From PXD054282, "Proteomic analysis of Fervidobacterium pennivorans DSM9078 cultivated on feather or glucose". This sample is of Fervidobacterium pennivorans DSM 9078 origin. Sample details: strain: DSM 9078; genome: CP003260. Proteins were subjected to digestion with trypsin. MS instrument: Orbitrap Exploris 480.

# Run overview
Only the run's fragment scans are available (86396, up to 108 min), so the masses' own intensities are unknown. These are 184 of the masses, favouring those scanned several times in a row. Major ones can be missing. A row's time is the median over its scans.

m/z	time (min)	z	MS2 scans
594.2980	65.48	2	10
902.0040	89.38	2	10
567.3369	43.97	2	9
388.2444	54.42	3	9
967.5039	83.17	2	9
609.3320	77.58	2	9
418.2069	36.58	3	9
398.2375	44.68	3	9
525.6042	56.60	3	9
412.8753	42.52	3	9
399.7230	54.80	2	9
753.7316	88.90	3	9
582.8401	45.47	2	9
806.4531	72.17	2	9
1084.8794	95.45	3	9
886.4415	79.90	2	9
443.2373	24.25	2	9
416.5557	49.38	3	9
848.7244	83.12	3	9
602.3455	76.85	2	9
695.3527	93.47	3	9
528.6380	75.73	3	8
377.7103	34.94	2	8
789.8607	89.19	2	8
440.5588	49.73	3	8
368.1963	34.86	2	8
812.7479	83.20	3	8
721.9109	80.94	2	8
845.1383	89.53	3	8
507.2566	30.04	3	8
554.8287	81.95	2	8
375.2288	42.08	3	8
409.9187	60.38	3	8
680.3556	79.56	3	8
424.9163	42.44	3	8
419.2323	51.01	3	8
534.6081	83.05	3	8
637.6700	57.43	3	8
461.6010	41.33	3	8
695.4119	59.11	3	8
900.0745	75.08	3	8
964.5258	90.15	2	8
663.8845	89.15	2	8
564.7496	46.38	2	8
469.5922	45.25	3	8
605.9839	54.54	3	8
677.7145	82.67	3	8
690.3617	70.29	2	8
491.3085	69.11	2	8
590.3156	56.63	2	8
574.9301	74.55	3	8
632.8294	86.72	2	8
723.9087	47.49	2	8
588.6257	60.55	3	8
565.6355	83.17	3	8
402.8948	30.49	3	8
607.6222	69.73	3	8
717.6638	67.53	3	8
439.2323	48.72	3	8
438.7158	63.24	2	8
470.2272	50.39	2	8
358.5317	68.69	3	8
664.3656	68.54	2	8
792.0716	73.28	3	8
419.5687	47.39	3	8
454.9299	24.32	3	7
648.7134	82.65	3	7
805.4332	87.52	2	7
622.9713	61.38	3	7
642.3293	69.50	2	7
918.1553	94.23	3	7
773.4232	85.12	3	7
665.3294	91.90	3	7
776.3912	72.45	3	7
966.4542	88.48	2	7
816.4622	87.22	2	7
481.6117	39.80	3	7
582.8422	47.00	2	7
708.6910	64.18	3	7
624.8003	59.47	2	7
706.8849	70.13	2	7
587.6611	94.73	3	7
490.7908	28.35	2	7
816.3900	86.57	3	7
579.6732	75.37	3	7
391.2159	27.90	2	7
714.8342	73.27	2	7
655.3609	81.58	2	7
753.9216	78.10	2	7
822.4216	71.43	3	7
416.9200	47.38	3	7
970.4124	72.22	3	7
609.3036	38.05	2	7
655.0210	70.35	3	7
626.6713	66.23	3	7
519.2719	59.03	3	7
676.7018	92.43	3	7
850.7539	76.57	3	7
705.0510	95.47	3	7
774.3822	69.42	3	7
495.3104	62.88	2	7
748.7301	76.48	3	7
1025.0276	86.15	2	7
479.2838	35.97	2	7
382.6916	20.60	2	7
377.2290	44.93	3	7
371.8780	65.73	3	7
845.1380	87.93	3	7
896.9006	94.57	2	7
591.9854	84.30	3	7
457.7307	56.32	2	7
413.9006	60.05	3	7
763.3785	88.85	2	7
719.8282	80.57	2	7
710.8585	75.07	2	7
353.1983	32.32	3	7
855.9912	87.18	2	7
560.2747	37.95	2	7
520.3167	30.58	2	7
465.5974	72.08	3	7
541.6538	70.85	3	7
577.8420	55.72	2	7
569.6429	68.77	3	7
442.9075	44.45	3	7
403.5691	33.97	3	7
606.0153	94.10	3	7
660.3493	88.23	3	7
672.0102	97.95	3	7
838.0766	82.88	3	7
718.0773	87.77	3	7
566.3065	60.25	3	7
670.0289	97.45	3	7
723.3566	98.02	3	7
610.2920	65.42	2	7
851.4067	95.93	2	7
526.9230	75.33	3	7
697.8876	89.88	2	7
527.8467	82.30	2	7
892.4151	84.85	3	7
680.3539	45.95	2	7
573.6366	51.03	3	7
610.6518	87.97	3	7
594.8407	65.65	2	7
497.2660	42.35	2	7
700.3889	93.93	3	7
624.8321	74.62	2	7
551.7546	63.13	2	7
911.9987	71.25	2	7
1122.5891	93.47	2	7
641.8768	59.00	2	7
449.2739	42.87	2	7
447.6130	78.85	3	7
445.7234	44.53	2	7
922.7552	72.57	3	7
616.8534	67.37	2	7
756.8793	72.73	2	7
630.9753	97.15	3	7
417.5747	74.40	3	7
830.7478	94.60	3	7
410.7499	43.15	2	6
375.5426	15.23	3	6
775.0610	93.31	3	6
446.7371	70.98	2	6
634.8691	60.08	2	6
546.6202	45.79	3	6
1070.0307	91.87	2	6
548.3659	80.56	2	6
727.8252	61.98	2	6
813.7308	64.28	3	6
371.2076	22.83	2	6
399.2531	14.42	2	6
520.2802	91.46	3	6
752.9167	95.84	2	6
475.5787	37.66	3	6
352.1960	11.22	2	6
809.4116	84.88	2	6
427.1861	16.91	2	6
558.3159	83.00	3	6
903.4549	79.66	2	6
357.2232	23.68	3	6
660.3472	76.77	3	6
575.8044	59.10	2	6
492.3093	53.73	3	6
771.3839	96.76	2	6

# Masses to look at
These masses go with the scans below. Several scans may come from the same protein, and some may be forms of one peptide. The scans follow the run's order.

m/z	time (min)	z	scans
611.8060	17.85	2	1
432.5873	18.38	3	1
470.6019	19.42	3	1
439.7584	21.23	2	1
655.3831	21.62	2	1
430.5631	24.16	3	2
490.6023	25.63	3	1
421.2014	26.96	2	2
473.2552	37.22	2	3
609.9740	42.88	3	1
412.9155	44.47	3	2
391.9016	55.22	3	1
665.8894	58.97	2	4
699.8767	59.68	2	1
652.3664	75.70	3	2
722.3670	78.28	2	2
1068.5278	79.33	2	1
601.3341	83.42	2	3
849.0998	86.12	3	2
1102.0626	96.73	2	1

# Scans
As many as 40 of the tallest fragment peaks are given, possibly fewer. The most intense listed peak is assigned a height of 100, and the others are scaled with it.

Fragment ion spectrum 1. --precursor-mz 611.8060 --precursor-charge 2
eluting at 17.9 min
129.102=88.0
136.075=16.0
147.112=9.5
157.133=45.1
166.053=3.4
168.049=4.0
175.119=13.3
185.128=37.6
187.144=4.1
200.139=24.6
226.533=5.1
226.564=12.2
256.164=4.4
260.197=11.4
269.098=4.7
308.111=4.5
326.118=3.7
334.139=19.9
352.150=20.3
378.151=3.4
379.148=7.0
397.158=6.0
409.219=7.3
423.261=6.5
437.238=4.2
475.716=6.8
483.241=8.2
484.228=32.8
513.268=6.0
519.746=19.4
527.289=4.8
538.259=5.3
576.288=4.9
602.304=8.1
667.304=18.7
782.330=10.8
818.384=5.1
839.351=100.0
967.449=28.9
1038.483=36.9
Likeliest peptide: ALAKGDEEAYR
Est. probability: 0.99
Could also be: n/a
Source protein: RNA polymerase sigma factor (Ferpe_0952, H9UC19)
Assigned peaks:
129.102=88.0 (?)
136.075=16.0 (immonium Y)
147.112=9.5 (?)
157.133=45.1 (a2)
166.053=3.4 (?)
168.049=4.0 (?)
175.119=13.3 (y1)
185.128=37.6 (b2)
187.144=4.1 (?)
200.139=24.6 (int AK)
226.533=5.1 (?)
226.564=12.2 (?)
256.164=4.4 (b3)
260.197=11.4 (?)
269.098=4.7 (?)
308.111=4.5 (?)
326.118=3.7 (?)
334.139=19.9 (?)
352.150=20.3 (?)
378.151=3.4 (?)
379.148=7.0 (?)
397.158=6.0 (?)
409.219=7.3 (y3)
423.261=6.5 (?)
437.238=4.2 (?)
475.716=6.8 (y8-NH3^2+)
483.241=8.2 (?)
484.228=32.8 (y8^2+)
513.268=6.0 (?)
519.746=19.4 (y9^2+)
527.289=4.8 (?)
538.259=5.3 (y4)
576.288=4.9 (y10^2+)
602.304=8.1 (?)
667.304=18.7 (y5)
782.330=10.8 (y6)
818.384=5.1 (?)
839.351=100.0 (y7)
967.449=28.9 (y8)
1038.483=36.9 (y9)

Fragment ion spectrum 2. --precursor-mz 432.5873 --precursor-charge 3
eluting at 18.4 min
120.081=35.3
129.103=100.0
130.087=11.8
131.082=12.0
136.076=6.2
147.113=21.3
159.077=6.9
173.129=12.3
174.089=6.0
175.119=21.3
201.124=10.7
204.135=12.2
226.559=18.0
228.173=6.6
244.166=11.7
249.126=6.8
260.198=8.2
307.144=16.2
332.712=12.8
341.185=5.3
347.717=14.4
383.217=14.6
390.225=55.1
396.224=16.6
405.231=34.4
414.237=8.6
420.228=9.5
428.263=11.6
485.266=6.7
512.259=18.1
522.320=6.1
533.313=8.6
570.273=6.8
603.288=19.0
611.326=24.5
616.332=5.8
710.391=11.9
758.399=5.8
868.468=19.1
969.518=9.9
Likeliest peptide: VKVTGTVVEHAR
Est. probability: 0.99
Could also be: n/a
Source protein: Large ribosomal subunit protein bL21 (rplU, H9U9R0)
Assigned peaks:
120.081=35.3 (?)
129.103=100.0 (?)
130.087=11.8 (?)
131.082=12.0 (?)
136.076=6.2 (?)
147.113=21.3 (?)
159.077=6.9 (?)
173.129=12.3 (?)
174.089=6.0 (?)
175.119=21.3 (y1)
201.124=10.7 (?)
204.135=12.2 (?)
226.559=18.0 (?)
228.173=6.6 (b2)
244.166=11.7 (?)
249.126=6.8 (?)
260.198=8.2 (?)
307.144=16.2 (?)
332.712=12.8 (?)
341.185=5.3 (?)
347.717=14.4 (?)
383.217=14.6 (y3)
390.225=55.1 (?)
396.224=16.6 (?)
405.231=34.4 (?)
414.237=8.6 (?)
420.228=9.5 (?)
428.263=11.6 (?)
485.266=6.7 (y9^2+)
512.259=18.1 (y4)
522.320=6.1 (?)
533.313=8.6 (?)
570.273=6.8 (?)
603.288=19.0 (?)
611.326=24.5 (y5)
616.332=5.8 (?)
710.391=11.9 (y6)
758.399=5.8 (?)
868.468=19.1 (y8)
969.518=9.9 (y9)

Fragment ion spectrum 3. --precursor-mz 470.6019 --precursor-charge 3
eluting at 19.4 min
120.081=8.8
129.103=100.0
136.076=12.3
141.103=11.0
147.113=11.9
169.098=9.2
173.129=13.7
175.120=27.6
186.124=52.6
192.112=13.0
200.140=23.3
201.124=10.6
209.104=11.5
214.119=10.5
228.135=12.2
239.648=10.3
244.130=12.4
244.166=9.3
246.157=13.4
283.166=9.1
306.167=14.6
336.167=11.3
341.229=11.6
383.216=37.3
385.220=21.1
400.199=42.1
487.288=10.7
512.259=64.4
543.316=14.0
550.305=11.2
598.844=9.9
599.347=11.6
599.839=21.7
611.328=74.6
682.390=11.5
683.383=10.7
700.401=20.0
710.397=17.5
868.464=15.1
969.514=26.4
Against scan 2, this peptide measures about 114.04 Da heavier. Recurring here: scan 2's y1, y3, y4, y5, y6, y8 and y9.
Likeliest peptide: NVKVTGTVVEHAR
Est. probability: 0.99
Could also be: n/a
Source protein: Large ribosomal subunit protein bL21 (rplU, H9U9R0)
Assigned peaks:
120.081=8.8 (?)
129.103=100.0 (?)
136.076=12.3 (?)
141.103=11.0 (?)
147.113=11.9 (?)
169.098=9.2 (?)
173.129=13.7 (int VT-CO)
175.120=27.6 (y1)
186.124=52.6 (a2)
192.112=13.0 (y3^2+)
200.140=23.3 (?)
201.124=10.6 (int VT)
209.104=11.5 (int HA)
214.119=10.5 (b2)
228.135=12.2 (?)
239.648=10.3 (?)
244.130=12.4 (?)
244.166=9.3 (?)
246.157=13.4 (y2)
283.166=9.1 (?)
306.167=14.6 (y5^2+)
336.167=11.3 (?)
341.229=11.6 (?)
383.216=37.3 (y3)
385.220=21.1 (?)
400.199=42.1 (?)
487.288=10.7 (?)
512.259=64.4 (y4)
543.316=14.0 (?)
550.305=11.2 (?)
598.844=9.9 (y11^2+)
599.347=11.6 (b6)
599.839=21.7 (?)
611.328=74.6 (y5)
682.390=11.5 (b7-H2O)
683.383=10.7 (?)
700.401=20.0 (b7)
710.397=17.5 (y6)
868.464=15.1 (y8)
969.514=26.4 (y9)

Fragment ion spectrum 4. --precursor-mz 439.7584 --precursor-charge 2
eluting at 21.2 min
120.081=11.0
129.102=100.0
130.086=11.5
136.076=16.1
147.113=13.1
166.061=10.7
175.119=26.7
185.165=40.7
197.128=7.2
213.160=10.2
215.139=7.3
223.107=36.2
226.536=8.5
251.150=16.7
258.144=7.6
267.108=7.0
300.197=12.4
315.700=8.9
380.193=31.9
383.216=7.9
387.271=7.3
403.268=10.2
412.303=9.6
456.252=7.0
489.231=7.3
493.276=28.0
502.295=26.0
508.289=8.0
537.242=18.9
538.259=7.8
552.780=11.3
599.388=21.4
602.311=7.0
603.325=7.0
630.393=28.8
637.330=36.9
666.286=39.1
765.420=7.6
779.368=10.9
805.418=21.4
Likeliest peptide: IKEFVSR
Est. probability: 0.90
Could also be: n/a
Source protein: Phosphoribosylformylglycinamidine synthase subunit PurQ (purQ, H9UD58)
Assigned peaks:
120.081=11.0 (immonium F)
129.102=100.0 (?)
130.086=11.5 (?)
136.076=16.1 (?)
147.113=13.1 (?)
166.061=10.7 (?)
175.119=26.7 (y1)
185.165=40.7 (?)
197.128=7.2 (?)
213.160=10.2 (?)
215.139=7.3 (?)
223.107=36.2 (?)
226.536=8.5 (?)
251.150=16.7 (?)
258.144=7.6 (?)
267.108=7.0 (?)
300.197=12.4 (?)
315.700=8.9 (?)
380.193=31.9 (?)
383.216=7.9 (y6^2+)
387.271=7.3 (?)
403.268=10.2 (?)
412.303=9.6 (?)
456.252=7.0 (?)
489.231=7.3 (?)
493.276=28.0 (?)
502.295=26.0 (?)
508.289=8.0 (y4)
537.242=18.9 (?)
538.259=7.8 (?)
552.780=11.3 (?)
599.388=21.4 (?)
602.311=7.0 (?)
603.325=7.0 (?)
630.393=28.8 (?)
637.330=36.9 (y5)
666.286=39.1 (?)
765.420=7.6 (y6)
779.368=10.9 (?)
805.418=21.4 (?)
Probable co-eluting peptide: IHELPEPVKQK/3 at m/z 439.92, with 147.113 = y1, 251.150 = b2, 380.193 = b3, 403.268 = y3, 493.276 = b4, 599.388 = y5

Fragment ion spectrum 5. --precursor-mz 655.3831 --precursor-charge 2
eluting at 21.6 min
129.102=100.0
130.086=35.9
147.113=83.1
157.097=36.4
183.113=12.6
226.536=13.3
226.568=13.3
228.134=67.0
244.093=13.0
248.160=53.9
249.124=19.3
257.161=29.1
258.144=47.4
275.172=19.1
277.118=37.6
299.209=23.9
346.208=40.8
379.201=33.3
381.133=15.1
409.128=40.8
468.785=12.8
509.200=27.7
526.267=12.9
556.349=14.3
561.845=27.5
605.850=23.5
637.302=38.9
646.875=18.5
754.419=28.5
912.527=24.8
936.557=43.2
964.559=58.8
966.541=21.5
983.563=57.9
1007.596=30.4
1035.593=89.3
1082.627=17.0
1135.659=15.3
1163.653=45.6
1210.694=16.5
Likeliest peptide: VGAVAAREPIAQK
Est. probability: 0.99
Could also be: n/a
Source protein: Phosphoribosylformylglycinamidine synthase subunit PurQ (purQ, H9UD58)
Assigned peaks:
129.102=100.0 (a2)
130.086=35.9 (y1-NH3)
147.113=83.1 (y1)
157.097=36.4 (b2)
183.113=12.6 (?)
226.536=13.3 (?)
226.568=13.3 (?)
228.134=67.0 (b3)
244.093=13.0 (?)
248.160=53.9 (?)
249.124=19.3 (?)
257.161=29.1 (y2-H2O)
258.144=47.4 (y2-NH3)
275.172=19.1 (y2)
277.118=37.6 (?)
299.209=23.9 (?)
346.208=40.8 (y3)
379.201=33.3 (?)
381.133=15.1 (?)
409.128=40.8 (?)
468.785=12.8 (?)
509.200=27.7 (?)
526.267=12.9 (?)
556.349=14.3 (y5)
561.845=27.5 (?)
605.850=23.5 (y12^2+)
637.302=38.9 (?)
646.875=18.5 (p-NH3^2+)
754.419=28.5 (b8)
912.527=24.8 (y8)
936.557=43.2 (a10)
964.559=58.8 (b10)
966.541=21.5 (y9-NH3)
983.563=57.9 (y9)
1007.596=30.4 (a11)
1035.593=89.3 (b11)
1082.627=17.0 (y10)
1135.659=15.3 (y11-H2O)
1163.653=45.6 (b12)
1210.694=16.5 (y12)

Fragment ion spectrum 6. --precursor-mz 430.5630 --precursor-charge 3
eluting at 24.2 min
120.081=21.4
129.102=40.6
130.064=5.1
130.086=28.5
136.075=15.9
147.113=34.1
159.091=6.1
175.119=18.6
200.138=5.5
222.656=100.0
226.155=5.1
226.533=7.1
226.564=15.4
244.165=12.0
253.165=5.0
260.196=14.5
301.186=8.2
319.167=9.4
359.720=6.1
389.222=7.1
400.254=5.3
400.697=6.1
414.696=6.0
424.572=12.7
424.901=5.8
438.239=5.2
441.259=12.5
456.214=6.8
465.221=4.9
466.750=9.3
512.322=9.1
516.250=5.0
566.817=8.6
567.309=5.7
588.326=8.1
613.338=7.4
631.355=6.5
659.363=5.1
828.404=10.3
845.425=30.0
Likeliest peptide: GHRQWYTTIK
Est. probability: 0.90
Could also be: n/a
Source protein: Large ribosomal subunit protein bL21 (rplU, H9U9R0)
Assigned peaks:
120.081=21.4 (?)
129.102=40.6 (y1-H2O)
130.064=5.1 (?)
130.086=28.5 (y1-NH3)
136.075=15.9 (immonium Y)
147.113=34.1 (y1)
159.091=6.1 (immonium W)
175.119=18.6 (?)
200.138=5.5 (?)
222.656=100.0 (?)
226.155=5.1 (?)
226.533=7.1 (?)
226.564=15.4 (?)
244.165=12.0 (?)
253.165=5.0 (?)
260.196=14.5 (y2)
301.186=8.2 (?)
319.167=9.4 (?)
359.720=6.1 (?)
389.222=7.1 (?)
400.254=5.3 (?)
400.697=6.1 (?)
414.696=6.0 (b6^2+)
424.572=12.7 (?)
424.901=5.8 (?)
438.239=5.2 (?)
441.259=12.5 (?)
456.214=6.8 (b7-H2O^2+)
465.221=4.9 (b7^2+)
466.750=9.3 (?)
512.322=9.1 (?)
516.250=5.0 (?)
566.817=8.6 (?)
567.309=5.7 (?)
588.326=8.1 (?)
613.338=7.4 (?)
631.355=6.5 (?)
659.363=5.1 (?)
828.404=10.3 (?)
845.425=30.0 (?)

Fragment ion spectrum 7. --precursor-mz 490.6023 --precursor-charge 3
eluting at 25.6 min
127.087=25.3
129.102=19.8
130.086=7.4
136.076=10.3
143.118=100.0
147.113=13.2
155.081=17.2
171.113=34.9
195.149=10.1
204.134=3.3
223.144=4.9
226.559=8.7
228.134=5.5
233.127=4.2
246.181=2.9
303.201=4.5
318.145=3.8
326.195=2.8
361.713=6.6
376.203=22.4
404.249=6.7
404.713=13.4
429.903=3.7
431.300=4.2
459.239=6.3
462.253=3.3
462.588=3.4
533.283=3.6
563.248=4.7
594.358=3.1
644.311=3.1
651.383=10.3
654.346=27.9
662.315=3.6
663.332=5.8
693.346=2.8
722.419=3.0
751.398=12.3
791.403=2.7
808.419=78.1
Likeliest peptide: no peptide assigned
Several fragments fit a peptide of similar m/z: AVGPYSSAVK/2 at m/z 489.77, with 147.113 = y1, 171.113 = b2, 228.134 = b3, 246.181 = y2, 404.249 = y4, 654.346 = y6, 662.315 = b7, 751.398 = y7, 808.419 = y8

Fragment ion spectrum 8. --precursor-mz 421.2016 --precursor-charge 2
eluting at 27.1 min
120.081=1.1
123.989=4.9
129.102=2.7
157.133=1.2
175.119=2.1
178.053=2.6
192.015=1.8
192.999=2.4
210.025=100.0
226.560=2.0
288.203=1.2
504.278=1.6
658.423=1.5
Likeliest peptide: not identified

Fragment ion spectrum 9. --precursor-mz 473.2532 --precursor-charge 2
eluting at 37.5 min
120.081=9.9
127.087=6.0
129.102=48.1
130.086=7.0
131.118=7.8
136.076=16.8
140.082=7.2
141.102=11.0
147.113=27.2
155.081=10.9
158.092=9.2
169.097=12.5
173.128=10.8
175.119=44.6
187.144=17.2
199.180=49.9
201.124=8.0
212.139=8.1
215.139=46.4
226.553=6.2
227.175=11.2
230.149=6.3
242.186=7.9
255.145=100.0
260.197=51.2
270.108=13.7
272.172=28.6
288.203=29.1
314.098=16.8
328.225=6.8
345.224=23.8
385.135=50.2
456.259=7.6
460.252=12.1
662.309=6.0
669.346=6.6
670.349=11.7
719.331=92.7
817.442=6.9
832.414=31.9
Likeliest peptide: ILGSDDGLR
Est. probability: 0.99
Could also be: n/a
Source protein: Phosphoribosylformylglycinamidine synthase subunit PurQ (purQ, H9UD58)
Assigned peaks:
120.081=9.9 (?)
127.087=6.0 (?)
129.102=48.1 (?)
130.086=7.0 (?)
131.118=7.8 (?)
136.076=16.8 (?)
140.082=7.2 (?)
141.102=11.0 (?)
147.113=27.2 (?)
155.081=10.9 (?)
158.092=9.2 (y1-NH3)
169.097=12.5 (?)
173.128=10.8 (?)
175.119=44.6 (y1)
187.144=17.2 (?)
199.180=49.9 (a2)
201.124=8.0 (?)
212.139=8.1 (?)
215.139=46.4 (?)
226.553=6.2 (?)
227.175=11.2 (b2)
230.149=6.3 (?)
242.186=7.9 (?)
255.145=100.0 (?)
260.197=51.2 (?)
270.108=13.7 (?)
272.172=28.6 (?)
288.203=29.1 (y2)
314.098=16.8 (?)
328.225=6.8 (?)
345.224=23.8 (y3)
385.135=50.2 (?)
456.259=7.6 (?)
460.252=12.1 (y4)
662.309=6.0 (y6)
669.346=6.6 (?)
670.349=11.7 (?)
719.331=92.7 (y7)
817.442=6.9 (?)
832.414=31.9 (y8)

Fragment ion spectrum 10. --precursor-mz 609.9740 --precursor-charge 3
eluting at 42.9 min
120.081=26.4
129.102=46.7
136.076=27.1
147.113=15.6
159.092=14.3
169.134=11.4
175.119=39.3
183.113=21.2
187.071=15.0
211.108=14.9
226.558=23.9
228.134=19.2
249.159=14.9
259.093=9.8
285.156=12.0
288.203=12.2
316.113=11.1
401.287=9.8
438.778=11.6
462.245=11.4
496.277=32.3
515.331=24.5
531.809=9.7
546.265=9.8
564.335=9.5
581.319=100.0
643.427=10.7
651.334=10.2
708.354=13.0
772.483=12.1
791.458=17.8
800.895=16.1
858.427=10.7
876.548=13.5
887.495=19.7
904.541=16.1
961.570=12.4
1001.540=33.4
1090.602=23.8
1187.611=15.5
Likeliest peptide: LNGQNNWNDEKNLIR
Est. probability: 0.99
Could also be: n/a
Source protein: RNA polymerase sigma factor (Ferpe_0952, H9UC19)
Assigned peaks:
120.081=26.4 (?)
129.102=46.7 (?)
136.076=27.1 (?)
147.113=15.6 (?)
159.092=14.3 (immonium W)
169.134=11.4 (?)
175.119=39.3 (y1)
183.113=21.2 (?)
187.071=15.0 (?)
211.108=14.9 (b2-NH3)
226.558=23.9 (?)
228.134=19.2 (b2)
249.159=14.9 (?)
259.093=9.8 (?)
285.156=12.0 (b3)
288.203=12.2 (y2)
316.113=11.1 (?)
401.287=9.8 (y3)
438.778=11.6 (?)
462.245=11.4 (?)
496.277=32.3 (?)
515.331=24.5 (y4)
531.809=9.7 (?)
546.265=9.8 (?)
564.335=9.5 (?)
581.319=100.0 (?)
643.427=10.7 (y5)
651.334=10.2 (y10^2+)
708.354=13.0 (y11^2+)
772.483=12.1 (?)
791.458=17.8 (?)
800.895=16.1 (y13^2+)
858.427=10.7 (?)
876.548=13.5 (?)
887.495=19.7 (y7)
904.541=16.1 (?)
961.570=12.4 (?)
1001.540=33.4 (y8)
1090.602=23.8 (?)
1187.611=15.5 (y9)

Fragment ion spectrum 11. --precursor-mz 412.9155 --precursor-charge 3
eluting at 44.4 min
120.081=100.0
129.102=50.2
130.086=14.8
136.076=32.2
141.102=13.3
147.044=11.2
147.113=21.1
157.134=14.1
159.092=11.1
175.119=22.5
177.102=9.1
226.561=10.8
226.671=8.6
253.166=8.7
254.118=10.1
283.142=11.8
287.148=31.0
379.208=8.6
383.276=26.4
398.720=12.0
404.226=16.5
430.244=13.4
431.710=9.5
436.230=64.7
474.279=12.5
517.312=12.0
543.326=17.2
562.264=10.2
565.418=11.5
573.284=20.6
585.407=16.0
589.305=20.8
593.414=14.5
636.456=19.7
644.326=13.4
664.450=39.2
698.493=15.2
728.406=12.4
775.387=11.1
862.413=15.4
Likeliest peptide: IRLPIAHGFGR
Est. probability: 0.99
Could also be: n/a
Source protein: Phosphoribosylformylglycinamidine synthase subunit PurQ (purQ, H9UD58)
Assigned peaks:
120.081=100.0 (immonium F)
129.102=50.2 (?)
130.086=14.8 (?)
136.076=32.2 (?)
141.102=13.3 (?)
147.044=11.2 (?)
147.113=21.1 (?)
157.134=14.1 (?)
159.092=11.1 (?)
175.119=22.5 (y1)
177.102=9.1 (?)
226.561=10.8 (?)
226.671=8.6 (?)
253.166=8.7 (b2-NH3)
254.118=10.1 (?)
283.142=11.8 (?)
287.148=31.0 (y5^2+)
379.208=8.6 (y3)
383.276=26.4 (b3)
398.720=12.0 (?)
404.226=16.5 (?)
430.244=13.4 (?)
431.710=9.5 (?)
436.230=64.7 (y4)
474.279=12.5 (?)
517.312=12.0 (?)
543.326=17.2 (?)
562.264=10.2 (?)
565.418=11.5 (a5)
573.284=20.6 (y5)
585.407=16.0 (?)
589.305=20.8 (?)
593.414=14.5 (b5)
636.456=19.7 (a6)
644.326=13.4 (y6)
664.450=39.2 (b6)
698.493=15.2 (?)
728.406=12.4 (?)
775.387=11.1 (?)
862.413=15.4 (?)
Probable co-eluting peptide: LGGFSWDKNGR/3 at m/z 412.88, with 474.279 = y4, 589.305 = y5, 775.387 = y6, 862.413 = y7

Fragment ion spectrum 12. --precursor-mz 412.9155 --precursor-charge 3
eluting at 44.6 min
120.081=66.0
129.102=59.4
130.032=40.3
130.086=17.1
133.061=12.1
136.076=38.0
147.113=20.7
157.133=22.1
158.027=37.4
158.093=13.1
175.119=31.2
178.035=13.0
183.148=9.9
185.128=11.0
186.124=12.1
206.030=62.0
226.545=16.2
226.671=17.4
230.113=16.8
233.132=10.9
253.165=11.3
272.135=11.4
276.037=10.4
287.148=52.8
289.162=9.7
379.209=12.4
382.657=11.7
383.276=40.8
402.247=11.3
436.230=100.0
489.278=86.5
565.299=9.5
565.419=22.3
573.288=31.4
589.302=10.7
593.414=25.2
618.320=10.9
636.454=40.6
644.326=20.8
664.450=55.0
Same precursor as scan 11 and at about the same time. Shared peaks include that scan's b5, b6, y1, y3, y4, y5, y5^2+ and y6.
Likeliest peptide: IRLPIAHGFGR
Est. probability: 0.99
Could also be: n/a
Source protein: Phosphoribosylformylglycinamidine synthase subunit PurQ (purQ, H9UD58)
Assigned peaks:
120.081=66.0 (immonium F)
129.102=59.4 (?)
130.032=40.3 (?)
130.086=17.1 (?)
133.061=12.1 (?)
136.076=38.0 (?)
147.113=20.7 (?)
157.133=22.1 (int IA-CO)
158.027=37.4 (?)
158.093=13.1 (y1-NH3)
175.119=31.2 (y1)
178.035=13.0 (?)
183.148=9.9 (?)
185.128=11.0 (int IA)
186.124=12.1 (?)
206.030=62.0 (?)
226.545=16.2 (?)
226.671=17.4 (?)
230.113=16.8 (?)
233.132=10.9 (?)
253.165=11.3 (b2-NH3)
272.135=11.4 (?)
276.037=10.4 (?)
287.148=52.8 (y5^2+)
289.162=9.7 (?)
379.209=12.4 (y3)
382.657=11.7 (?)
383.276=40.8 (b3)
402.247=11.3 (?)
436.230=100.0 (y4)
489.278=86.5 (?)
565.299=9.5 (?)
565.419=22.3 (a5)
573.288=31.4 (y5)
589.302=10.7 (?)
593.414=25.2 (b5)
618.320=10.9 (?)
636.454=40.6 (a6)
644.326=20.8 (y6)
664.450=55.0 (b6)

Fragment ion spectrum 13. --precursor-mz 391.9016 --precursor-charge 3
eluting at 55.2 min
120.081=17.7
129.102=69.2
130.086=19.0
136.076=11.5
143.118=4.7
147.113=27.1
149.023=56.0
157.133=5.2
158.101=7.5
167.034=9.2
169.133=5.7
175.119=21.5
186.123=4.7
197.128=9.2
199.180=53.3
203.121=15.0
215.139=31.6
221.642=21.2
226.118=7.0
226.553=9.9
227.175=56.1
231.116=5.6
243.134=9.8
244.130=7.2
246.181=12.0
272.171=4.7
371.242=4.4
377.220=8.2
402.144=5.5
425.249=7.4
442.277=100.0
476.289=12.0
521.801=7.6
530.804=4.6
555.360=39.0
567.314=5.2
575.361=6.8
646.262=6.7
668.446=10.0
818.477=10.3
Likeliest peptide: IELDKVVMVK
Est. probability: 0.99
Could also be: n/a
Source protein: Large ribosomal subunit protein bL21 (rplU, H9U9R0)
Assigned peaks:
120.081=17.7 (?)
129.102=69.2 (y1-H2O)
130.086=19.0 (y1-NH3)
136.076=11.5 (?)
143.118=4.7 (?)
147.113=27.1 (y1)
149.023=56.0 (?)
157.133=5.2 (?)
158.101=7.5 (?)
167.034=9.2 (?)
169.133=5.7 (?)
175.119=21.5 (?)
186.123=4.7 (?)
197.128=9.2 (?)
199.180=53.3 (?)
203.121=15.0 (?)
215.139=31.6 (a2)
221.642=21.2 (?)
226.118=7.0 (?)
226.553=9.9 (?)
227.175=56.1 (?)
231.116=5.6 (?)
243.134=9.8 (b2)
244.130=7.2 (?)
246.181=12.0 (y2)
272.171=4.7 (?)
371.242=4.4 (?)
377.220=8.2 (y3)
402.144=5.5 (?)
425.249=7.4 (?)
442.277=100.0 (?)
476.289=12.0 (y4)
521.801=7.6 (y9-H2O^2+)
530.804=4.6 (y9^2+)
555.360=39.0 (?)
567.314=5.2 (?)
575.361=6.8 (y5)
646.262=6.7 (?)
668.446=10.0 (?)
818.477=10.3 (y7)

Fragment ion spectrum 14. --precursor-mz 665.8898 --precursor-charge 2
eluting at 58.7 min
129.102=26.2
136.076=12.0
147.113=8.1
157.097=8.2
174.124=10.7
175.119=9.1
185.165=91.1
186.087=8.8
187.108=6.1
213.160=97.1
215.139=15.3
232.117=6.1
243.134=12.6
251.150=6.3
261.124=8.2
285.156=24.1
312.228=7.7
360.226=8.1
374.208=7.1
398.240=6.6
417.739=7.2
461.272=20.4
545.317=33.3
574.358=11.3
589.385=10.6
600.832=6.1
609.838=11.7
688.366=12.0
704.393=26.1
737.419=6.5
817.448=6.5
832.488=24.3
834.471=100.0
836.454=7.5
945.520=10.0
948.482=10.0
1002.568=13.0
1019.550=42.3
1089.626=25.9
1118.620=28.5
Likeliest peptide: VLVGQPYLTNVK
Est. probability: 0.99
Could also be: n/a
Source protein: Large ribosomal subunit protein bL21 (rplU, H9U9R0)
Assigned peaks:
129.102=26.2 (y1-H2O)
136.076=12.0 (immonium Y)
147.113=8.1 (y1)
157.097=8.2 (int VG)
174.124=10.7 (?)
175.119=9.1 (?)
185.165=91.1 (a2)
186.087=8.8 (int GQ)
187.108=6.1 (?)
213.160=97.1 (b2)
215.139=15.3 (int LT)
232.117=6.1 (?)
243.134=12.6 (?)
251.150=6.3 (?)
261.124=8.2 (int PY)
285.156=24.1 (int VGQ)
312.228=7.7 (b3)
360.226=8.1 (y3)
374.208=7.1 (int PYL)
398.240=6.6 (int LVGQ)
417.739=7.2 (y7^2+)
461.272=20.4 (y4)
545.317=33.3 (?)
574.358=11.3 (y5)
589.385=10.6 (?)
600.832=6.1 (?)
609.838=11.7 (?)
688.366=12.0 (int PYLTNV)
704.393=26.1 (?)
737.419=6.5 (y6)
817.448=6.5 (y7-NH3)
832.488=24.3 (?)
834.471=100.0 (y7)
836.454=7.5 (?)
945.520=10.0 (?)
948.482=10.0 (?)
1002.568=13.0 (?)
1019.550=42.3 (y9)
1089.626=25.9 (?)
1118.620=28.5 (y10)

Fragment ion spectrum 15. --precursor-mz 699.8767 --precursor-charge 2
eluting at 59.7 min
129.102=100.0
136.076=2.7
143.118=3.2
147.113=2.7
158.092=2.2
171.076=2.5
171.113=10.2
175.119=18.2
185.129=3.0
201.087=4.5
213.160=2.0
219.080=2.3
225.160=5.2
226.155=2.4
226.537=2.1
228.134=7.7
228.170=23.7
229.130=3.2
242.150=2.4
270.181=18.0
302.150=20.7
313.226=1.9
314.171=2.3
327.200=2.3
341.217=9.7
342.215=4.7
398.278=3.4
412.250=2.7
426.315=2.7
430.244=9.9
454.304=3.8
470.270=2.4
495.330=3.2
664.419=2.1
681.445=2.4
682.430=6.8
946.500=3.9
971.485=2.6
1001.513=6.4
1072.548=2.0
Likeliest peptide: LNVAPGETIELDK
Est. probability: 0.90
Could also be: n/a
Source protein: Large ribosomal subunit protein bL21 (rplU, H9U9R0)
Assigned peaks:
129.102=100.0 (y1-H2O)
136.076=2.7 (?)
143.118=3.2 (?)
147.113=2.7 (y1)
158.092=2.2 (?)
171.076=2.5 (?)
171.113=10.2 (?)
175.119=18.2 (?)
185.129=3.0 (?)
201.087=4.5 (?)
213.160=2.0 (?)
219.080=2.3 (?)
225.160=5.2 (?)
226.155=2.4 (?)
226.537=2.1 (?)
228.134=7.7 (b2)
228.170=23.7 (?)
229.130=3.2 (?)
242.150=2.4 (?)
270.181=18.0 (?)
302.150=20.7 (?)
313.226=1.9 (?)
314.171=2.3 (?)
327.200=2.3 (b3)
341.217=9.7 (?)
342.215=4.7 (?)
398.278=3.4 (?)
412.250=2.7 (?)
426.315=2.7 (?)
430.244=9.9 (?)
454.304=3.8 (?)
470.270=2.4 (?)
495.330=3.2 (?)
664.419=2.1 (?)
681.445=2.4 (?)
682.430=6.8 (?)
946.500=3.9 (?)
971.485=2.6 (?)
1001.513=6.4 (y9)
1072.548=2.0 (y10)

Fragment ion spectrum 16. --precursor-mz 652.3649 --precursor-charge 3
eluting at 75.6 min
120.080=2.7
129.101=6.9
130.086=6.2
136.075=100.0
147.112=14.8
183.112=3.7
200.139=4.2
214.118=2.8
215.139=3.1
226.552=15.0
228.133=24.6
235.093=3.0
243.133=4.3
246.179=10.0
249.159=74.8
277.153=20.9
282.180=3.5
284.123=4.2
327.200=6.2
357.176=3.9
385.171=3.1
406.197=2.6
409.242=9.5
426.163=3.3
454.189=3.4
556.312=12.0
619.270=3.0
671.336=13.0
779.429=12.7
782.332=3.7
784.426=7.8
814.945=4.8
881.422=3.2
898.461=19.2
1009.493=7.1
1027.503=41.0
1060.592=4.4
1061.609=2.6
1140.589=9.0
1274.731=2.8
Against scan 15, this peptide measures about 556.33 Da heavier. Recurring here: that scan's b2, b3 and y1.
Likeliest peptide: LNVAPGETIELDKVVMVK
Est. probability: 0.90
Could also be: n/a
Source protein: Large ribosomal subunit protein bL21 (rplU, H9U9R0)
Assigned peaks:
120.080=2.7 (?)
129.101=6.9 (y1-H2O)
130.086=6.2 (y1-NH3)
136.075=100.0 (?)
147.112=14.8 (y1)
183.112=3.7 (?)
200.139=4.2 (a2)
214.118=2.8 (?)
215.139=3.1 (?)
226.552=15.0 (?)
228.133=24.6 (b2)
235.093=3.0 (?)
243.133=4.3 (?)
246.179=10.0 (y2)
249.159=74.8 (?)
277.153=20.9 (?)
282.180=3.5 (?)
284.123=4.2 (?)
327.200=6.2 (b3)
357.176=3.9 (?)
385.171=3.1 (?)
406.197=2.6 (?)
409.242=9.5 (?)
426.163=3.3 (?)
454.189=3.4 (?)
556.312=12.0 (?)
619.270=3.0 (?)
671.336=13.0 (?)
779.429=12.7 (y14^2+)
782.332=3.7 (?)
784.426=7.8 (?)
814.945=4.8 (y15^2+)
881.422=3.2 (?)
898.461=19.2 (?)
1009.493=7.1 (?)
1027.503=41.0 (?)
1060.592=4.4 (y9)
1061.609=2.6 (?)
1140.589=9.0 (?)
1274.731=2.8 (y11)
Probable co-eluting peptide: YLENIDFYVK/2 at m/z 652.33, with 277.153 = b2, 406.197 = b3, 409.242 = y3, 556.312 = y4, 671.336 = y5, 898.461 = y7, 1027.503 = y8, 1140.589 = y9

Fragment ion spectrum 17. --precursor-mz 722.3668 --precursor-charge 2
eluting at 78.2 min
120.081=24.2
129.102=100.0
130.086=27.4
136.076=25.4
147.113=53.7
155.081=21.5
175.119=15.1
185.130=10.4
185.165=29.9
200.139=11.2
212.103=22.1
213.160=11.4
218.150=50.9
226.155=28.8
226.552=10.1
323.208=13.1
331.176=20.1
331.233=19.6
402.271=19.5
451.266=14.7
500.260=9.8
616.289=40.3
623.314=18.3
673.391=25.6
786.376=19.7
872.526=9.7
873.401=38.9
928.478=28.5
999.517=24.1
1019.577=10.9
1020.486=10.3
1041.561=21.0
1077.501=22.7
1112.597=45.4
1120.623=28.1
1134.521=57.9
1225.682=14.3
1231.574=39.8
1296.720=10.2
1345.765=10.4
Likeliest peptide: VLPGGFSYGDYLR
Est. probability: 0.99
Could also be: n/a
Source protein: Phosphoribosylformylglycinamidine synthase subunit PurQ (purQ, H9UD58)
Assigned peaks:
120.081=24.2 (immonium F)
129.102=100.0 (?)
130.086=27.4 (?)
136.076=25.4 (immonium Y)
147.113=53.7 (?)
155.081=21.5 (?)
175.119=15.1 (y1)
185.130=10.4 (?)
185.165=29.9 (a2)
200.139=11.2 (?)
212.103=22.1 (int PGG)
213.160=11.4 (b2)
218.150=50.9 (?)
226.155=28.8 (?)
226.552=10.1 (?)
323.208=13.1 (?)
331.176=20.1 (?)
331.233=19.6 (?)
402.271=19.5 (?)
451.266=14.7 (y3)
500.260=9.8 (?)
616.289=40.3 (y11^2+)
623.314=18.3 (y5)
673.391=25.6 (?)
786.376=19.7 (y6)
872.526=9.7 (?)
873.401=38.9 (?)
928.478=28.5 (?)
999.517=24.1 (?)
1019.577=10.9 (?)
1020.486=10.3 (y8)
1041.561=21.0 (?)
1077.501=22.7 (y9)
1112.597=45.4 (?)
1120.623=28.1 (?)
1134.521=57.9 (y10)
1225.682=14.3 (?)
1231.574=39.8 (y11)
1296.720=10.2 (?)
1345.765=10.4 (?)

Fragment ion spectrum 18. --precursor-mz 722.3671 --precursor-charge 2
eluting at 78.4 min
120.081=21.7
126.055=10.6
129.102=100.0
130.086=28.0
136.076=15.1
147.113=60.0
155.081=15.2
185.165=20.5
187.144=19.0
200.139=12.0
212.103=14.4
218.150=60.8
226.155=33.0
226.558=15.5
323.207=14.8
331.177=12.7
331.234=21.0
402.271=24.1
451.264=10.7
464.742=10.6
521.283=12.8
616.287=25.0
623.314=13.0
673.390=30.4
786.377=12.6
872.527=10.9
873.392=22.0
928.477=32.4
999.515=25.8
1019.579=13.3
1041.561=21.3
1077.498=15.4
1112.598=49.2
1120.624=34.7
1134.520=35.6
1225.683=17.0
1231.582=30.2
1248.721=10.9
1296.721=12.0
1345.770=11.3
Same precursor as scan 17 and at about the same time. Shared peaks include scan 17's y3, y5, y6, y9, y10, y11 and y11^2+.
Likeliest peptide: VLPGGFSYGDYLR
Est. probability: 0.99
Could also be: n/a
Source protein: Phosphoribosylformylglycinamidine synthase subunit PurQ (purQ, H9UD58)
Assigned peaks:
120.081=21.7 (immonium F)
126.055=10.6 (?)
129.102=100.0 (?)
130.086=28.0 (?)
136.076=15.1 (immonium Y)
147.113=60.0 (?)
155.081=15.2 (?)
185.165=20.5 (a2)
187.144=19.0 (?)
200.139=12.0 (?)
212.103=14.4 (int PGG)
218.150=60.8 (?)
226.155=33.0 (?)
226.558=15.5 (?)
323.207=14.8 (?)
331.177=12.7 (?)
331.234=21.0 (?)
402.271=24.1 (?)
451.264=10.7 (y3)
464.742=10.6 (?)
521.283=12.8 (?)
616.287=25.0 (y11^2+)
623.314=13.0 (y5)
673.390=30.4 (?)
786.377=12.6 (y6)
872.527=10.9 (?)
873.392=22.0 (?)
928.477=32.4 (?)
999.515=25.8 (?)
1019.579=13.3 (?)
1041.561=21.3 (?)
1077.498=15.4 (y9)
1112.598=49.2 (?)
1120.624=34.7 (?)
1134.520=35.6 (y10)
1225.683=17.0 (?)
1231.582=30.2 (y11)
1248.721=10.9 (?)
1296.721=12.0 (?)
1345.770=11.3 (?)

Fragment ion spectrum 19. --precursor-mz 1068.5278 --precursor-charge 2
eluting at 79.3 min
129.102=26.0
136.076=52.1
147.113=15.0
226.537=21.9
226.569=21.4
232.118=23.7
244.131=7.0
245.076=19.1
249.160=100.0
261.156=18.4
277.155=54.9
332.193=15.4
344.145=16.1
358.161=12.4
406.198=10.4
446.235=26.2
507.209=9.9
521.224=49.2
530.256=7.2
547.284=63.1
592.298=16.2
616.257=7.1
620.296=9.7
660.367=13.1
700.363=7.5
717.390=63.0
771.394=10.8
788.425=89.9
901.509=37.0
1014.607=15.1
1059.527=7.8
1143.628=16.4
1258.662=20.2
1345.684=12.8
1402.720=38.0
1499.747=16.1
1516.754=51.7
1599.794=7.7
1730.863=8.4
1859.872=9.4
Likeliest peptide: YIEDVNGSDELIAGITNANK
Est. probability: 0.99
Could also be: n/a
Source protein: Phosphoribosylformylglycinamidine synthase subunit PurQ (purQ, H9UD58)
Assigned peaks:
129.102=26.0 (y1-H2O)
136.076=52.1 (immonium Y)
147.113=15.0 (y1)
226.537=21.9 (?)
226.569=21.4 (?)
232.118=23.7 (?)
244.131=7.0 (y2-NH3)
245.076=19.1 (int ED)
249.160=100.0 (a2)
261.156=18.4 (y2)
277.155=54.9 (b2)
332.193=15.4 (y3)
344.145=16.1 (int EDV)
358.161=12.4 (int IED)
406.198=10.4 (b3)
446.235=26.2 (y4)
507.209=9.9 (?)
521.224=49.2 (b4)
530.256=7.2 (y5-NH3)
547.284=63.1 (y5)
592.298=16.2 (a5)
616.257=7.1 (?)
620.296=9.7 (b5)
660.367=13.1 (y6)
700.363=7.5 (y7-NH3)
717.390=63.0 (y7)
771.394=10.8 (y8-NH3)
788.425=89.9 (y8)
901.509=37.0 (y9)
1014.607=15.1 (y10)
1059.527=7.8 (p-H2O^2+)
1143.628=16.4 (y11)
1258.662=20.2 (y12)
1345.684=12.8 (y13)
1402.720=38.0 (y14)
1499.747=16.1 (y15-NH3)
1516.754=51.7 (y15)
1599.794=7.7 (?)
1730.863=8.4 (y17)
1859.872=9.4 (?)

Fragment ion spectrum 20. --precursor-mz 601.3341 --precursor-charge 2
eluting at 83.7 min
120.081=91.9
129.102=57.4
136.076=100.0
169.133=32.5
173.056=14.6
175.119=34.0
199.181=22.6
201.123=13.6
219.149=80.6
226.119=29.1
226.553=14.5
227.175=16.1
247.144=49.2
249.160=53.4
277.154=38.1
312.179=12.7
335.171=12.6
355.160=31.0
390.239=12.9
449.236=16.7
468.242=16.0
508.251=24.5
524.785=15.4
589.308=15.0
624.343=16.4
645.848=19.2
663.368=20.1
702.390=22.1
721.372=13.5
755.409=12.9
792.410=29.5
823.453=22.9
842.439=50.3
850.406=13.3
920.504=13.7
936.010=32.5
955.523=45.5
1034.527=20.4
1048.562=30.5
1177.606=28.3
Likeliest peptide: VFLSAFNYIK
Est. probability: 0.90
Could also be: n/a
Source protein: Phosphoribosylformylglycinamidine synthase subunit PurQ (purQ, H9UD58)
Assigned peaks:
120.081=91.9 (immonium F)
129.102=57.4 (y1-H2O)
136.076=100.0 (immonium Y)
169.133=32.5 (?)
173.056=14.6 (?)
175.119=34.0 (?)
199.181=22.6 (?)
201.123=13.6 (?)
219.149=80.6 (a2)
226.119=29.1 (?)
226.553=14.5 (?)
227.175=16.1 (?)
247.144=49.2 (b2)
249.160=53.4 (?)
277.154=38.1 (?)
312.179=12.7 (?)
335.171=12.6 (?)
355.160=31.0 (?)
390.239=12.9 (?)
449.236=16.7 (?)
468.242=16.0 (?)
508.251=24.5 (?)
524.785=15.4 (?)
589.308=15.0 (?)
624.343=16.4 (?)
645.848=19.2 (?)
663.368=20.1 (?)
702.390=22.1 (?)
721.372=13.5 (?)
755.409=12.9 (y6)
792.410=29.5 (?)
823.453=22.9 (?)
842.439=50.3 (y7)
850.406=13.3 (?)
920.504=13.7 (?)
936.010=32.5 (?)
955.523=45.5 (y8)
1034.527=20.4 (?)
1048.562=30.5 (?)
1177.606=28.3 (?)

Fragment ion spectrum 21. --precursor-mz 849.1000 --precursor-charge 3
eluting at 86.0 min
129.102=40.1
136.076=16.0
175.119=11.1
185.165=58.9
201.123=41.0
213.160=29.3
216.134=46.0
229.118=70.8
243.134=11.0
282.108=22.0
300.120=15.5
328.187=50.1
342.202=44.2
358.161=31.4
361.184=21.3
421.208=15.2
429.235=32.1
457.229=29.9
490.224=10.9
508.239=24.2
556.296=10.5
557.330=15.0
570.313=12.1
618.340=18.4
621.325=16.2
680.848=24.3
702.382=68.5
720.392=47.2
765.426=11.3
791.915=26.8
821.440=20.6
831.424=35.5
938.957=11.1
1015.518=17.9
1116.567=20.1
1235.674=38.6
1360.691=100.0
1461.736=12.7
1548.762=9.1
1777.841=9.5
Likeliest peptide: IVDLEVVDNSTPFTSYYLKGER
Est. probability: 0.99
Could also be: n/a
Source protein: Phosphoribosylformylglycinamidine synthase subunit PurQ (purQ, H9UD58)
Assigned peaks:
129.102=40.1 (?)
136.076=16.0 (immonium Y)
175.119=11.1 (y1)
185.165=58.9 (a2)
201.123=41.0 (?)
213.160=29.3 (b2)
216.134=46.0 (?)
229.118=70.8 (?)
243.134=11.0 (?)
282.108=22.0 (?)
300.120=15.5 (?)
328.187=50.1 (b3)
342.202=44.2 (int LEV)
358.161=31.4 (int DLE)
361.184=21.3 (y3)
421.208=15.2 (?)
429.235=32.1 (?)
457.229=29.9 (int VDLE)
490.224=10.9 (?)
508.239=24.2 (?)
556.296=10.5 (?)
557.330=15.0 (?)
570.313=12.1 (b5)
618.340=18.4 (?)
621.325=16.2 (?)
680.848=24.3 (y11^2+)
702.382=68.5 (?)
720.392=47.2 (?)
765.426=11.3 (y6)
791.915=26.8 (?)
821.440=20.6 (?)
831.424=35.5 (?)
938.957=11.1 (y16^2+)
1015.518=17.9 (y8)
1116.567=20.1 (y9)
1235.674=38.6 (?)
1360.691=100.0 (y11)
1461.736=12.7 (y12)
1548.762=9.1 (y13)
1777.841=9.5 (y15)

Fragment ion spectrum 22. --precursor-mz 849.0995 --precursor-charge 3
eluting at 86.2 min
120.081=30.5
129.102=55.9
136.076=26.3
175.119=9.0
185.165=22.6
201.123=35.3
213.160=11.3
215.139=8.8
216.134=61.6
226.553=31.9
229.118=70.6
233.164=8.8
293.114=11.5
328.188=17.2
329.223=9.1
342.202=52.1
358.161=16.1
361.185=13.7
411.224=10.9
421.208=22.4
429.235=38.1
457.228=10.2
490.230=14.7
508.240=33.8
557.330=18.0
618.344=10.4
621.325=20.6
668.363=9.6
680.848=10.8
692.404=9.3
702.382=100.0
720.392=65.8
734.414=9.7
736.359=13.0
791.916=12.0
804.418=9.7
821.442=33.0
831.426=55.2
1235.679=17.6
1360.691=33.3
Same precursor as scan 21 and at about the same time. Recurring here: scan 21's b2, b3, y1, y3, y11 and y11^2+.
Likeliest peptide: IVDLEVVDNSTPFTSYYLKGER
Est. probability: 0.60
Could also be: n/a
Source protein: Phosphoribosylformylglycinamidine synthase subunit PurQ (purQ, H9UD58), if the peptide is right
Assigned peaks:
120.081=30.5 (immonium F)
129.102=55.9 (?)
136.076=26.3 (immonium Y)
175.119=9.0 (y1)
185.165=22.6 (a2)
201.123=35.3 (?)
213.160=11.3 (b2)
215.139=8.8 (?)
216.134=61.6 (?)
226.553=31.9 (?)
229.118=70.6 (?)
233.164=8.8 (?)
293.114=11.5 (?)
328.188=17.2 (b3)
329.223=9.1 (?)
342.202=52.1 (?)
358.161=16.1 (?)
361.185=13.7 (y3)
411.224=10.9 (?)
421.208=22.4 (?)
429.235=38.1 (?)
457.228=10.2 (?)
490.230=14.7 (?)
508.240=33.8 (?)
557.330=18.0 (?)
618.344=10.4 (?)
621.325=20.6 (?)
668.363=9.6 (?)
680.848=10.8 (y11^2+)
692.404=9.3 (?)
702.382=100.0 (?)
720.392=65.8 (?)
734.414=9.7 (?)
736.359=13.0 (?)
791.916=12.0 (?)
804.418=9.7 (?)
821.442=33.0 (?)
831.426=55.2 (?)
1235.679=17.6 (?)
1360.691=33.3 (y11)

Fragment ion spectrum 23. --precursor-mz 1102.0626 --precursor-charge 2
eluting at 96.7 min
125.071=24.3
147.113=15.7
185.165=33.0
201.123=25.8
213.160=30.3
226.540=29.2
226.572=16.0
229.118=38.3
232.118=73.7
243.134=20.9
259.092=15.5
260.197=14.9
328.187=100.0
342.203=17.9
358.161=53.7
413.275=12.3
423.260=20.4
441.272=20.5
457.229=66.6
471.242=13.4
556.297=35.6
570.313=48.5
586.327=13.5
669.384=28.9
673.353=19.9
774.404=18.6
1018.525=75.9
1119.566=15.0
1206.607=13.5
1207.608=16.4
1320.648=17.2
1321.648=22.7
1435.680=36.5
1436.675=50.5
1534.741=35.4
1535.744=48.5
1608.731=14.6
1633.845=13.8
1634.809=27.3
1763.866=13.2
Compared with scan 21, the neutral mass is about 342.17 Da lighter. Recurring here: that scan's b2, b3 and b5. Shifted by that mass: scan 21's y6 to 423.260 (y3 here), y8 to 673.353 (y5 here), y9 to 774.404 (y6 here), y11 to 1018.525 (y8 here), y12 to 1119.566 (y9 here).
Likeliest peptide: IVDLEVVDNSTPFTSYYLK
Est. probability: 0.99
Could also be: n/a
Source protein: Phosphoribosylformylglycinamidine synthase subunit PurQ (purQ, H9UD58)
Assigned peaks:
125.071=24.3 (?)
147.113=15.7 (y1)
185.165=33.0 (a2)
201.123=25.8 (int DL-CO)
213.160=30.3 (b2)
226.540=29.2 (?)
226.572=16.0 (?)
229.118=38.3 (int DL)
232.118=73.7 (?)
243.134=20.9 (int LE)
259.092=15.5 (?)
260.197=14.9 (y2)
328.187=100.0 (b3)
342.203=17.9 (int LEV)
358.161=53.7 (int DLE)
413.275=12.3 (a4)
423.260=20.4 (y3)
441.272=20.5 (b4)
457.229=66.6 (int VDLE)
471.242=13.4 (?)
556.297=35.6 (?)
570.313=48.5 (b5)
586.327=13.5 (y4)
669.384=28.9 (b6)
673.353=19.9 (y5)
774.404=18.6 (y6)
1018.525=75.9 (y8)
1119.566=15.0 (y9)
1206.607=13.5 (y10)
1207.608=16.4 (y10 isotope)
1320.648=17.2 (y11)
1321.648=22.7 (y11 isotope)
1435.680=36.5 (y12)
1436.675=50.5 (y12 isotope)
1534.741=35.4 (y13)
1535.744=48.5 (y13 isotope)
1608.731=14.6 (?)
1633.845=13.8 (?)
1634.809=27.3 (?)
1763.866=13.2 (?)

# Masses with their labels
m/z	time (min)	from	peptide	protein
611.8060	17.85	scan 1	ALAKGDEEAYR	RNA polymerase sigma factor (H9UC19)
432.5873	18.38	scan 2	VKVTGTVVEHAR	rplU
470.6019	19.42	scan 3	NVKVTGTVVEHAR	rplU
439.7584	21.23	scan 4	IKEFVSR	purQ
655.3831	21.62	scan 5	VGAVAAREPIAQK	purQ
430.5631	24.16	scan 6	GHRQWYTTIK	rplU
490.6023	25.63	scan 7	unknown	-
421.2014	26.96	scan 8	unknown	-
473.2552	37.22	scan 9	ILGSDDGLR	purQ
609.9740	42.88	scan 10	LNGQNNWNDEKNLIR	RNA polymerase sigma factor (H9UC19)
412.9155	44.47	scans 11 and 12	IRLPIAHGFGR	purQ
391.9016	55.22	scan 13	IELDKVVMVK	rplU
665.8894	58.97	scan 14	VLVGQPYLTNVK	rplU
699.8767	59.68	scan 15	LNVAPGETIELDK	rplU
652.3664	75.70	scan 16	LNVAPGETIELDKVVMVK	rplU
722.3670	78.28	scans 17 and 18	VLPGGFSYGDYLR	purQ
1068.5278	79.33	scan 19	YIEDVNGSDELIAGITNANK	purQ
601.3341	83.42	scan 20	VFLSAFNYIK	purQ
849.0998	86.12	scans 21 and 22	IVDLEVVDNSTPFTSYYLKGER	purQ
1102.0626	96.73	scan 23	IVDLEVVDNSTPFTSYYLK	purQ

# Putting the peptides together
- Scans 1 and 10: 2 peptides of RNA polymerase sigma factor (Ferpe_0952, H9UC19). These scans cover residues 21-46 of its 221 residues.
- Scans 2, 3, 6, 13, 14, 15 and 16: 7 peptides of Large ribosomal subunit protein bL21 (rplU, H9U9R0). These scans cover residues 25-42, 48-69 and 89-98 of its 105 residues.
- Scans 4, 5, 9, 11, 12, 17, 18, 19, 20, 21 and 23: 9 peptides of Phosphoribosylformylglycinamidine synthase subunit PurQ (purQ, H9UD58). These scans cover residues 46-78, 114-146, 159-178 and 194-212 of its 219 residues. Scan 22 may belong here too.